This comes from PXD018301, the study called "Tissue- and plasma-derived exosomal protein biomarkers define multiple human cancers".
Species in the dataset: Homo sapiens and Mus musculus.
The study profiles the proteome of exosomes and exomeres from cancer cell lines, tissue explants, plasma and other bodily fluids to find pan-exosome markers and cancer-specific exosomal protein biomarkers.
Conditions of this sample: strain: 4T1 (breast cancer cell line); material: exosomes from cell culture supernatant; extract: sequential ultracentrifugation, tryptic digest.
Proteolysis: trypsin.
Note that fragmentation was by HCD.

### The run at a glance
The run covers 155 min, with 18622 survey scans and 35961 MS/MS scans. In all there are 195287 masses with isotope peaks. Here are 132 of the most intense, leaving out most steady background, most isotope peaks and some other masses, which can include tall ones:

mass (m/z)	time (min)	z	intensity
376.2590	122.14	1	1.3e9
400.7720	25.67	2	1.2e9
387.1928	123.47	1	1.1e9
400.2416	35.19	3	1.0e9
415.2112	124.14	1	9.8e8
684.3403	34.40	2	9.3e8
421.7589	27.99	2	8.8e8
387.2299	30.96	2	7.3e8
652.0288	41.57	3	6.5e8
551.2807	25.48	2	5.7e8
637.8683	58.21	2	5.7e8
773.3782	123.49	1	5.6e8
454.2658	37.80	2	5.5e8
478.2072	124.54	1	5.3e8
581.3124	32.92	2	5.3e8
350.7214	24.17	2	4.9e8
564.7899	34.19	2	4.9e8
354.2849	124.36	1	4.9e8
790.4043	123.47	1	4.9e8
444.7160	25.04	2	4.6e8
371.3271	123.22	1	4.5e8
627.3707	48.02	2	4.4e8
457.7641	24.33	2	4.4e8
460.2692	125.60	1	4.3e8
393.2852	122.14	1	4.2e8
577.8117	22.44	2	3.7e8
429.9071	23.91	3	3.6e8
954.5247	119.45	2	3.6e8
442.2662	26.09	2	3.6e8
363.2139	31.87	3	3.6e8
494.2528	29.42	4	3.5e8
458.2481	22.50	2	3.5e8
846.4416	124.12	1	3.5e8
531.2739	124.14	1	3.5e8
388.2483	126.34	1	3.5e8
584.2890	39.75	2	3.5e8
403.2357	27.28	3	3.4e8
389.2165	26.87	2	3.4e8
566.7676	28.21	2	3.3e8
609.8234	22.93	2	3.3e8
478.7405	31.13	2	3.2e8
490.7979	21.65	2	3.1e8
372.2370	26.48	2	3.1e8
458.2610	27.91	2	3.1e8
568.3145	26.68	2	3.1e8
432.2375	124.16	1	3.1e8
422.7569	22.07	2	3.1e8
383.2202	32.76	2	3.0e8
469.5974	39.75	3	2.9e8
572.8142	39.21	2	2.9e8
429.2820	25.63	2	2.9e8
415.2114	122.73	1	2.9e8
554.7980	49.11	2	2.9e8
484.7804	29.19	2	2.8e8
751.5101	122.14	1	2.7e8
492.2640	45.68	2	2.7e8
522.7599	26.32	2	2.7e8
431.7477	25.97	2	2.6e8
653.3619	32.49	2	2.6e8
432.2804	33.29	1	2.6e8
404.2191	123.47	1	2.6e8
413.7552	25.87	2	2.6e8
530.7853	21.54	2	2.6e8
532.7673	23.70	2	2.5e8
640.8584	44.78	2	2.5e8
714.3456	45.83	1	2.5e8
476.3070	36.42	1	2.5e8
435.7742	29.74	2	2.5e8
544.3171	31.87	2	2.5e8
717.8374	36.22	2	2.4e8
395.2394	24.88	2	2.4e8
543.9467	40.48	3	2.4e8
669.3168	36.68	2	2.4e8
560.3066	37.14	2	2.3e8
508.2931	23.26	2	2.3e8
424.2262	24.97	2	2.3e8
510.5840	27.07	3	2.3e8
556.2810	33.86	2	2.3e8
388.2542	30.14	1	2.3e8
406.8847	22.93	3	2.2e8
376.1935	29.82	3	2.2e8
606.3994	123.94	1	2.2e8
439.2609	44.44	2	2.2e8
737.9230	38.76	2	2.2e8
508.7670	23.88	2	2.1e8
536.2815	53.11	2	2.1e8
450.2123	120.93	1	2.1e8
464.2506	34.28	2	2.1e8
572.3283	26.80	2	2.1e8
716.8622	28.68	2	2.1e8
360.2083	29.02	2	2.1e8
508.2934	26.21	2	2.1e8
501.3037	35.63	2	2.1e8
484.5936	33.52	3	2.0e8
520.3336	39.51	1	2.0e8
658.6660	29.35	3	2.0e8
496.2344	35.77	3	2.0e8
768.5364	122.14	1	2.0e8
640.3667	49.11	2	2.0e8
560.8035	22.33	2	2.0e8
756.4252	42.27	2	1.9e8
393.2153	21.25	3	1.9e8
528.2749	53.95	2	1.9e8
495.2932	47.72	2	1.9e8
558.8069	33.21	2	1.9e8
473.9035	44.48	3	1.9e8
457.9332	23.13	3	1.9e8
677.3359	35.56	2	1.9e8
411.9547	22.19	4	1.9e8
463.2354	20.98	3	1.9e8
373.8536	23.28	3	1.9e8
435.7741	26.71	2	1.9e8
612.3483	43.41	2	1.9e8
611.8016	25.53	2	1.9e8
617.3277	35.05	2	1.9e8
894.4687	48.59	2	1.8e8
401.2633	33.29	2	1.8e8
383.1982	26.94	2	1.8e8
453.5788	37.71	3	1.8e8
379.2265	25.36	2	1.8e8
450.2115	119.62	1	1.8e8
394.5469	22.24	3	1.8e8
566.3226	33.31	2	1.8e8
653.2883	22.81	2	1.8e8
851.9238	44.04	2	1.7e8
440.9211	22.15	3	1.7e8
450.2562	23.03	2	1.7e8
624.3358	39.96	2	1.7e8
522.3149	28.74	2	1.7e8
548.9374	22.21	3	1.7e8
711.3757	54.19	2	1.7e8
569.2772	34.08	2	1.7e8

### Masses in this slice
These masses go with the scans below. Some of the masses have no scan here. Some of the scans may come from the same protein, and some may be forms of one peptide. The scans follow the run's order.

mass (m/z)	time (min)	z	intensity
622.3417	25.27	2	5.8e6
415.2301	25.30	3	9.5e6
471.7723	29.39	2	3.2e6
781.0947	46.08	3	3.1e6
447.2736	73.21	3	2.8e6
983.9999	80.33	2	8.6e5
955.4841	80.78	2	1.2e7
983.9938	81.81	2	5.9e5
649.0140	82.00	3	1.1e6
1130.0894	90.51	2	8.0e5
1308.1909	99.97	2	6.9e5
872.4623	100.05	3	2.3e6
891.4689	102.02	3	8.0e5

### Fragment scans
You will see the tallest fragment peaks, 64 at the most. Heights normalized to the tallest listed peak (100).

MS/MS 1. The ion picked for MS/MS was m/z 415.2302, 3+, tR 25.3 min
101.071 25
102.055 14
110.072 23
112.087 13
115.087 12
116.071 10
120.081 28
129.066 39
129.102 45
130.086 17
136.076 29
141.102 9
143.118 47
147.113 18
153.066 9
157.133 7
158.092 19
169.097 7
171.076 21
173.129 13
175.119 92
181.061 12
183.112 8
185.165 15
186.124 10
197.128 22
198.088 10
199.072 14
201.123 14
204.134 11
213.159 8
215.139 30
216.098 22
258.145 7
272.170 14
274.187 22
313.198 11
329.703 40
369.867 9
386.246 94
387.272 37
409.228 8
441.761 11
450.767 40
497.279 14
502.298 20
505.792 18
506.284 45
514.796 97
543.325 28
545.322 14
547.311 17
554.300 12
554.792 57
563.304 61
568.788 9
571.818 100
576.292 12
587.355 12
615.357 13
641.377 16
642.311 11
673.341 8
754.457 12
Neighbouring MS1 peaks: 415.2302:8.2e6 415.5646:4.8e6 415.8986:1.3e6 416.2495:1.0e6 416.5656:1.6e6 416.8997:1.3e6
Top candidate: TNQEIRDIVR
Estimated probability: 0.99
Protein: Annexin A7 (Anxa7, Q07076)
Labelled peaks: 101.071 -> imm(Q), 102.055 -> imm(E), 112.087 -> imm(R-17), 158.092 -> y1-17, 175.119 -> y1, 185.165 -> internal-IV-28, 198.088 -> b2-18, 199.072 -> b2-17, 213.159 -> internal-IV, 216.098 -> b2, 274.187 -> y2, 329.703 -> y5^2, 386.246 -> y6^2, 387.272 -> y3, 409.228 -> p-18^3, 441.761 -> y7-18^2, 450.767 -> y7^2, 502.298 -> y4, 505.792 -> y8-18^2, 506.284 -> y8-17^2, 514.796 -> y8^2, 563.304 -> y9-17^2, 571.818 -> y9^2, 641.377 -> y5-17, 754.457 -> y6-17

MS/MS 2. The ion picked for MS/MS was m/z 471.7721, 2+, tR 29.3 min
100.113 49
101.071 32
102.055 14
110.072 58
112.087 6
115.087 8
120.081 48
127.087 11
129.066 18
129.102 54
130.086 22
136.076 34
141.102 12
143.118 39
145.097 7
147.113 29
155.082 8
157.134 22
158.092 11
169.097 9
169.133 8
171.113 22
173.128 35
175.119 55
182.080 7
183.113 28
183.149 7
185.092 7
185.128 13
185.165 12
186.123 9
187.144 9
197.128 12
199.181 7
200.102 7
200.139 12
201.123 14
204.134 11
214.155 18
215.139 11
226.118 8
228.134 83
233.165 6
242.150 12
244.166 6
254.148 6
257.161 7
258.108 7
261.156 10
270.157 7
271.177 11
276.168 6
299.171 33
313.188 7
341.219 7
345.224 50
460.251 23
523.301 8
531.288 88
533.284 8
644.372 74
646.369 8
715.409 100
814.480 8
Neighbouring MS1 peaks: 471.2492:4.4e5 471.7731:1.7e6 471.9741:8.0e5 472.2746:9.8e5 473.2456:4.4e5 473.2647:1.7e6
Top candidate: GAVAIADAVR
Estimated probability: 0.99
Protein: Ran GTPase-activating protein 1 (Rangap1, P46061)
Labelled peaks: 101.071 -> a2, 112.087 -> imm(R-17), 129.066 -> b2, 143.118 -> internal-AV-28, 157.134 -> internal-AI-28, 158.092 -> y1-17, 171.113 -> internal-AV, 175.119 -> y1, 185.128 -> internal-AI, 200.139 -> a3, 228.134 -> b3, 242.150 -> internal-AVA, 257.161 -> y2-17, 258.108 -> internal-ADA, 271.177 -> a4, 299.171 -> b4, 345.224 -> y3, 460.251 -> y4, 531.288 -> y5, 644.372 -> y6, 715.409 -> y7, 814.480 -> y8

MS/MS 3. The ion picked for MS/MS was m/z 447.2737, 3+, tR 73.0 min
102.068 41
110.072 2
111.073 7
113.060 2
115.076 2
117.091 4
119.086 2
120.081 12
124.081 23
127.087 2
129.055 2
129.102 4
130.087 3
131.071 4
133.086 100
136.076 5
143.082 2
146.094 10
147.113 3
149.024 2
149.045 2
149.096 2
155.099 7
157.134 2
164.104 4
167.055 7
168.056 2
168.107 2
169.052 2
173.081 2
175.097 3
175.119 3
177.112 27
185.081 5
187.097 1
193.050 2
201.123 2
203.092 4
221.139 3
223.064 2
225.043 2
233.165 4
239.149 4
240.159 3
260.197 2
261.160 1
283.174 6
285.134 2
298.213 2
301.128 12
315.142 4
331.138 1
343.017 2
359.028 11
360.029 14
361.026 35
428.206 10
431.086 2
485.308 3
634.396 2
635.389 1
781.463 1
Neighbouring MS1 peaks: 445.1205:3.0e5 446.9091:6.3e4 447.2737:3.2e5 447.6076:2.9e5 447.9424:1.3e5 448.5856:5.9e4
Top candidate: unassigned

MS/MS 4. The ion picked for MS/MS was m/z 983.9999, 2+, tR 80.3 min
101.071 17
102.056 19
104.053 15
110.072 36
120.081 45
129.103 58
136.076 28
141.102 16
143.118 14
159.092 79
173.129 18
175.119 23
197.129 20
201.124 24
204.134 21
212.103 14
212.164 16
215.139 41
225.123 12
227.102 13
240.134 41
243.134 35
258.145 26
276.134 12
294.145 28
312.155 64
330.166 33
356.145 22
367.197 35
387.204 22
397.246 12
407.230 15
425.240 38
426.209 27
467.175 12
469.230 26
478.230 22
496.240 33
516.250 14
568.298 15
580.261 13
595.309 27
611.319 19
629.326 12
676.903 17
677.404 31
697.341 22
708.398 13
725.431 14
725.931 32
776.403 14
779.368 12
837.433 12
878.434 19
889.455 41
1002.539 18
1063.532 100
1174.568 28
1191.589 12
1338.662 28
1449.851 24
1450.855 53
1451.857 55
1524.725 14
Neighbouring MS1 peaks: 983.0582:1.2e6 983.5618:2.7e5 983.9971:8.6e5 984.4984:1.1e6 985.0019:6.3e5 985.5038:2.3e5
Top candidate: no confident match

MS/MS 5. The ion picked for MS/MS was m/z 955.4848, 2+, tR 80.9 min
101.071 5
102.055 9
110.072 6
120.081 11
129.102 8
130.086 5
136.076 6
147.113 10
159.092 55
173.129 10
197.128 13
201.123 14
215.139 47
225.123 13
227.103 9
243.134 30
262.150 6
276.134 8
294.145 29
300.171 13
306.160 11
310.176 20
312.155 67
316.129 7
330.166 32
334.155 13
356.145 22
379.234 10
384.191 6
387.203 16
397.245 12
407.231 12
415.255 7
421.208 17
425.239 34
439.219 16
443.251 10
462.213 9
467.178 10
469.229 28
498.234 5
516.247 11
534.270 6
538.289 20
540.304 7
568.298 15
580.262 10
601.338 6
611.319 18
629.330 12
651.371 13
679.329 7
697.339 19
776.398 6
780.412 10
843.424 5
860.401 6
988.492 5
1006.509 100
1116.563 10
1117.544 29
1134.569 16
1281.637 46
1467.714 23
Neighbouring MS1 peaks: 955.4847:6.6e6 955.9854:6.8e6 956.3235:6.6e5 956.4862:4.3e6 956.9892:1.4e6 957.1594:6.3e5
Top candidate: EISLWFQPEELVEYK
Estimated probability: 0.99
Protein: Nucleoside diphosphate kinase A (Nme1, P15532)
Labelled peaks: 101.071 -> imm(Q), 102.055 -> a1, 120.081 -> imm(F), 129.102 -> y1-18, 130.086 -> y1-17, 136.076 -> imm(Y), 147.113 -> y1, 159.092 -> imm(W), 173.129 -> internal-IS-28, 201.123 -> internal-IS, 215.139 -> a2, 225.123 -> b2-18, 227.103 -> internal-PE, 243.134 -> b2, 276.134 -> internal-FQ, 300.171 -> internal-LW, 306.160 -> internal-WF-28, 310.176 -> y2, 312.155 -> b3-18, 330.166 -> b3, 334.155 -> internal-WF, 356.145 -> internal-PEE, 387.203 -> internal-SLW, 415.255 -> a4, 421.208 -> y3-18, 425.239 -> b4-18, 439.219 -> y3, 443.251 -> b4, 462.213 -> internal-WFQ, 469.229 -> internal-PEEL, 534.270 -> internal-SLWF, 538.289 -> y4, 568.298 -> internal-PEELV, 601.338 -> a5, 611.319 -> b5-18, 629.330 -> b5, 651.371 -> y5, 697.339 -> internal-PEELVE, 776.398 -> b6, 780.412 -> y6, 988.492 -> y8-18, 1006.509 -> y8, 1116.563 -> y9-18, 1117.544 -> y9-17, 1134.569 -> y9, 1281.637 -> y10, 1467.714 -> y11

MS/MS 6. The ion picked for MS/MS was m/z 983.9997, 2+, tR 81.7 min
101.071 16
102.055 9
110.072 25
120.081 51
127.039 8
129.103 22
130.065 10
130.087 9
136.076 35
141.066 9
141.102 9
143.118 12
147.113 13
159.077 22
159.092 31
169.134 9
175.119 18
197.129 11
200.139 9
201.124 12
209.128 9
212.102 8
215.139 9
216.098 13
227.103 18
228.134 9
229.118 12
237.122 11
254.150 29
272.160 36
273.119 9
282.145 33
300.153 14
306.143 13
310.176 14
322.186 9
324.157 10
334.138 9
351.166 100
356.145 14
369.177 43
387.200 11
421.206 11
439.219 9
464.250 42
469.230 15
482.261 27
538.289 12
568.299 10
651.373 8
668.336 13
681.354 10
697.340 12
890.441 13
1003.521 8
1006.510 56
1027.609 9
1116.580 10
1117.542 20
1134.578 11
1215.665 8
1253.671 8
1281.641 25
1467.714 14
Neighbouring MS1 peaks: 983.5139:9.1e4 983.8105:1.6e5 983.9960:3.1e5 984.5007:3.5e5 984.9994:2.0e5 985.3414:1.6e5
Top candidate: (+57.02)-EISLWFQPEELVEYK
Estimated probability: 0.35
Other candidates: E(+57.02)ISLWFQPEELVEYK (prob. 0.30)
The fragments leave the site open.
Protein: Nucleoside diphosphate kinase A (Nme1, P15532), if the peptide is right
Labelled peaks for the leading candidate: 101.071 -> imm(Q), 102.055 -> imm(E), 120.081 -> imm(F), 129.103 -> y1-18, 130.087 -> y1-17, 136.076 -> imm(Y), 147.113 -> y1, 159.077 -> a1, 159.092 -> imm(W), 201.124 -> internal-IS, 227.103 -> internal-PE, 229.118 -> internal-VE, 272.160 -> a2, 282.145 -> b2-18, 300.153 -> b2, 310.176 -> y2, 356.145 -> internal-PEE, 369.177 -> b3-18, 387.200 -> internal-SLW, 421.206 -> y3-18, 439.219 -> y3, 469.230 -> internal-PEEL, 482.261 -> b4-18, 538.289 -> y4, 568.299 -> internal-PEELV, 651.373 -> y5, 668.336 -> b5-18, 697.340 -> internal-PEELVE, 1006.510 -> y8, 1117.542 -> y9-17, 1134.578 -> y9, 1281.641 -> y10, 1467.714 -> y11

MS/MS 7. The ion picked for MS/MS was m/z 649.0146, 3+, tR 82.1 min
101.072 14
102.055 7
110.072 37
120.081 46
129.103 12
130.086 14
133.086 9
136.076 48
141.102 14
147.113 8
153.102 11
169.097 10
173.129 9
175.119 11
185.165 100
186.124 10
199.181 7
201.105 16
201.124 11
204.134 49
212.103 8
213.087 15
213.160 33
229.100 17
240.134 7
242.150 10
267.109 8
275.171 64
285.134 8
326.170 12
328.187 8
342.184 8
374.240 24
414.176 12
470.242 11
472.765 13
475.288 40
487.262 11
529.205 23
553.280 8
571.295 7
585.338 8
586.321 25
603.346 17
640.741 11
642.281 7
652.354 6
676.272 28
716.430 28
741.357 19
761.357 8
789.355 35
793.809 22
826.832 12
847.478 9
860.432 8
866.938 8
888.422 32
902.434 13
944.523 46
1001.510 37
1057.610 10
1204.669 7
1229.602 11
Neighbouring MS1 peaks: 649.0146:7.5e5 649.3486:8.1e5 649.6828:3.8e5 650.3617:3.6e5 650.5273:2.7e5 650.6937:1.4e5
Top candidate: no confident match

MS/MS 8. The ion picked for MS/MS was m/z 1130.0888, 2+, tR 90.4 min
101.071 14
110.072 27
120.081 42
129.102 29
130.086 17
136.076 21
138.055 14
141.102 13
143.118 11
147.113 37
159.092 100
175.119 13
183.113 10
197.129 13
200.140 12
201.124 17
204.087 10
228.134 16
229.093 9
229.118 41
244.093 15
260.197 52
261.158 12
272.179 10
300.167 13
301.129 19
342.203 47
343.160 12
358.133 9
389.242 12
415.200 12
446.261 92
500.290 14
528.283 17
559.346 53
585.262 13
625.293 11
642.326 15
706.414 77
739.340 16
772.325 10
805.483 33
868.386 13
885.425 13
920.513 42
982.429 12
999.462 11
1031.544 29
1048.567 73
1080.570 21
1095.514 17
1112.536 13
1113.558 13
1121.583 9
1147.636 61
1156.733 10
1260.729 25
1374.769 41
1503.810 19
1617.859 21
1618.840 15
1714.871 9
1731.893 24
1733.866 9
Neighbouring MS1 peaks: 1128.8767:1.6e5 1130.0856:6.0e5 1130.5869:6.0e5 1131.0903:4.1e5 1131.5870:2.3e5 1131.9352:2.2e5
Top candidate: IDLWNNENLVQDVFLGEIK
Estimated probability: 0.99
Protein: Ras GTPase-activating protein 2 (Rasa2, P58069)
Labelled peaks: 101.071 -> imm(Q), 120.081 -> imm(F), 129.102 -> y1-18, 130.086 -> y1-17, 147.113 -> y1, 159.092 -> imm(W), 200.140 -> internal-NL-28, 201.124 -> a2, 228.134 -> internal-NL, 229.093 -> internal-NN, 229.118 -> b2, 244.093 -> internal-NE, 260.197 -> y2, 261.158 -> internal-FL, 301.129 -> internal-WN, 342.203 -> b3, 343.160 -> internal-VQD, 389.242 -> y3, 415.200 -> internal-DLW, 446.261 -> y4, 500.290 -> a4, 528.283 -> b4, 559.346 -> y5, 625.293 -> b5-17, 642.326 -> b5, 706.414 -> y6, 739.340 -> b6-17, 805.483 -> y7, 868.386 -> b7-17, 920.513 -> y8, 982.429 -> b8-17, 999.462 -> b8, 1031.544 -> y9-17, 1048.567 -> y9, 1095.514 -> b9-17, 1112.536 -> b9, 1121.583 -> p-17^2, 1147.636 -> y10, 1260.729 -> y11, 1374.769 -> y12, 1503.810 -> y13, 1617.859 -> y14, 1714.871 -> y15-17, 1731.893 -> y15

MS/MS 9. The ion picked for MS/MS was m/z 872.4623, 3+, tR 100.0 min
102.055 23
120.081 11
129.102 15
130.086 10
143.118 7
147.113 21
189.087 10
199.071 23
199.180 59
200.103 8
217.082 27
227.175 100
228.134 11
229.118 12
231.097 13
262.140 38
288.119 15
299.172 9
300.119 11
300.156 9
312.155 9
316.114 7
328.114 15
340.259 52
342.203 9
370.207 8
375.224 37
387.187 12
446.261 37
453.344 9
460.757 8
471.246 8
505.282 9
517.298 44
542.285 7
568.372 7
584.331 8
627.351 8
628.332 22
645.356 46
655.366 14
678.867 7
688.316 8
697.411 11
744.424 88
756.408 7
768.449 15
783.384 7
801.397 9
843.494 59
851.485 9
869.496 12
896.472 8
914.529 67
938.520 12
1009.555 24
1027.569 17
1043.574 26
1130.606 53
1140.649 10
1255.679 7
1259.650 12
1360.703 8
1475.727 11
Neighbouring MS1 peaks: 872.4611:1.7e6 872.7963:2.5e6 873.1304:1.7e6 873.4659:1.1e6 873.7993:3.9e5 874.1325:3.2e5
Top candidate: ILLLDEATSALDTESEAVVQAALDK
Estimated probability: 0.99
Protein: ATP-dependent translocase ABCB1 (Abcb1b, P06795) (or a close relative)
Labelled peaks: 102.055 -> imm(E), 129.102 -> y1-18, 130.086 -> y1-17, 147.113 -> y1, 189.087 -> internal-TS, 199.071 -> internal-DT-18, 199.180 -> a2, 200.103 -> internal-QA, 217.082 -> internal-DT, 227.175 -> b2, 228.134 -> internal-VQ, 229.118 -> internal-LD, 231.097 -> internal-TE, 262.140 -> y2, 288.119 -> internal-SEA, 299.172 -> internal-VQA, 300.156 -> internal-ALD, 316.114 -> internal-DEA, 340.259 -> b3, 342.203 -> internal-LLD, 370.207 -> internal-VQAA, 375.224 -> y3, 387.187 -> internal-SALD, 446.261 -> y4, 453.344 -> b4, 471.246 -> internal-LLDE, 517.298 -> y5, 568.372 -> b5, 627.351 -> y6-18, 628.332 -> y6-17, 645.356 -> y6, 697.411 -> b6, 744.424 -> y7, 768.449 -> b7, 843.494 -> y8, 851.485 -> b8-18, 869.496 -> b8, 914.529 -> y9, 938.520 -> b9-18, 1009.555 -> b10-18, 1027.569 -> b10, 1043.574 -> y10, 1130.606 -> y11, 1140.649 -> b11, 1255.679 -> b12, 1259.650 -> y12, 1360.703 -> y13, 1475.727 -> y14

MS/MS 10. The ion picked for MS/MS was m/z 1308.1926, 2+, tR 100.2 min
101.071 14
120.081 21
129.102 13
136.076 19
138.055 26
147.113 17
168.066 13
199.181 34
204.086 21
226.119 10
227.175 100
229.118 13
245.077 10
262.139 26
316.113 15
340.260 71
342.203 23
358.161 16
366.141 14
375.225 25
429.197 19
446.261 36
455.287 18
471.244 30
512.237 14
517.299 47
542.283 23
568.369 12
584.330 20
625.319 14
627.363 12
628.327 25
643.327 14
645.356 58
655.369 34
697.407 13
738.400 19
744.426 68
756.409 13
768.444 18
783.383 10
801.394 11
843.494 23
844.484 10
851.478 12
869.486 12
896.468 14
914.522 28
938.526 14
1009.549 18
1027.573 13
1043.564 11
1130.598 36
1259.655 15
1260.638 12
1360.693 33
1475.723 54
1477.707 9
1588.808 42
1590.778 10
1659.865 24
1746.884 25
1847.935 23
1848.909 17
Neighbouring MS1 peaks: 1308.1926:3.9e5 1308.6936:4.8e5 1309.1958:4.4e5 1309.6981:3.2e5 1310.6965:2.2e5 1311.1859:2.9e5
Same neutral mass as scan 9, in a different charge state and at about the same time. Shared peaks include that scan's y7, y8, y9, y10, y11, y12, y13 and y14.
Top candidate: ILLLDEATSALDTESEAVVQAALDK
Estimated probability: 0.99
Protein: ATP-dependent translocase ABCB1 (Abcb1b, P06795) (or a close relative)
Labelled peaks: 101.071 -> imm(Q), 129.102 -> y1-18, 147.113 -> y1, 199.181 -> a2, 227.175 -> b2, 229.118 -> internal-LD, 245.077 -> internal-DE, 262.139 -> y2, 316.113 -> internal-DEA, 340.260 -> b3, 342.203 -> internal-LLD, 358.161 -> internal-LDE, 375.225 -> y3, 429.197 -> internal-LDEA, 446.261 -> y4, 455.287 -> internal-LLLD, 471.244 -> internal-LLDE, 517.299 -> y5, 568.369 -> b5, 628.327 -> y6-17, 645.356 -> y6, 697.407 -> b6, 744.426 -> y7, 768.444 -> b7, 843.494 -> y8, 851.478 -> b8-18, 869.486 -> b8, 914.522 -> y9, 938.526 -> b9-18, 1009.549 -> b10-18, 1027.573 -> b10, 1043.564 -> y10, 1130.598 -> y11, 1259.655 -> y12, 1360.693 -> y13, 1475.723 -> y14, 1588.808 -> y15, 1659.865 -> y16, 1746.884 -> y17, 1847.935 -> y18

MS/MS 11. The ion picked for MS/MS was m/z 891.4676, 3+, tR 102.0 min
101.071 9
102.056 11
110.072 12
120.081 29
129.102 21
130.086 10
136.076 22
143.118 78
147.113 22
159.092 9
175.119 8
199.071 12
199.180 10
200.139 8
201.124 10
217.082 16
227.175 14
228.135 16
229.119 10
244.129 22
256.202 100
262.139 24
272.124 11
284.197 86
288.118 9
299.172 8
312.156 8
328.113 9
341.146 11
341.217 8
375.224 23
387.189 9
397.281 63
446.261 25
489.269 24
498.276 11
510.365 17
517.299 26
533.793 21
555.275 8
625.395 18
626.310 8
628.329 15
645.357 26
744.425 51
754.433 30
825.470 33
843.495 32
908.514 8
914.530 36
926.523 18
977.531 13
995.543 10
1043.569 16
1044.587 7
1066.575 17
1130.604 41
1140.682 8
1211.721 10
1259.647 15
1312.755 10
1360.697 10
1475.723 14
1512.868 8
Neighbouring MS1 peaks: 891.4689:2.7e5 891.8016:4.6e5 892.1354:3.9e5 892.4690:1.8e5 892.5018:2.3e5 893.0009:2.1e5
Against scan 10, this peptide measures about 57.01 Da heavier. The peaks in common include scan 10's y7, y8, y9, y10, y11, y12, y13 and y14. Moved by the same mass: scan 10's b3 to 397.281, b5 to 625.395, b6 to 754.433, b7 to 825.470.
Top candidate: (+57.02)-ILLLDEATSALDTESEAVVQAALDK
Estimated probability: 0.70
Protein: ATP-dependent translocase ABCB1 (Abcb1b, P06795) (or a close relative), if the peptide is right
Labelled peaks: 101.071 -> imm(Q), 102.056 -> imm(E), 129.102 -> y1-18, 130.086 -> y1-17, 143.118 -> a1, 147.113 -> y1, 199.071 -> internal-DT-18, 199.180 -> internal-LL-28, 200.139 -> internal-VQ-28, 201.124 -> internal-LD-28, 217.082 -> internal-DT, 227.175 -> internal-LL, 228.135 -> internal-VQ, 229.119 -> internal-LD, 244.129 -> y2-18, 256.202 -> a2, 262.139 -> y2, 284.197 -> b2, 288.118 -> internal-SEA, 299.172 -> internal-VQA, 375.224 -> y3, 387.189 -> internal-SALD, 397.281 -> b3, 446.261 -> y4, 510.365 -> b4, 517.299 -> y5, 625.395 -> b5, 628.329 -> y6-17, 645.357 -> y6, 744.425 -> y7, 754.433 -> b6, 825.470 -> b7, 843.495 -> y8, 908.514 -> b8-18, 914.530 -> y9, 926.523 -> b8, 995.543 -> b9-18, 1043.569 -> y10, 1066.575 -> b10-18, 1130.604 -> y11, 1259.647 -> y12, 1360.697 -> y13, 1475.723 -> y14

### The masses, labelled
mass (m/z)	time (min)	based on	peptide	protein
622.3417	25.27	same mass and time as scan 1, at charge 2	TNQEIRDIVR	Anxa7
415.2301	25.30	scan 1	TNQEIRDIVR	Anxa7
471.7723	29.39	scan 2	GAVAIADAVR	Rangap1
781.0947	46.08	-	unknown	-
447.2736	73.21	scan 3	unknown	-
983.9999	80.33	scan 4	unknown	-
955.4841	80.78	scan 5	EISLWFQPEELVEYK	Nme1
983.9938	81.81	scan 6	(+57.02)-EISLWFQPEELVEYK (only a guess)	Nme1, if the peptide is right
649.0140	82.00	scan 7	unknown	-
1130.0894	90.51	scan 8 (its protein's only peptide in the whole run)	IDLWNNENLVQDVFLGEIK	Rasa2 (rests on one peptide)
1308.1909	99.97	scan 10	ILLLDEATSALDTESEAVVQAALDK	Abcb1b (or a close relative)
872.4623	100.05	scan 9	ILLLDEATSALDTESEAVVQAALDK	Abcb1b (or a close relative)
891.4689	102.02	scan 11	(+57.02)-ILLLDEATSALDTESEAVVQAALDK (uncertain)	Abcb1b (or a close relative), if the peptide is right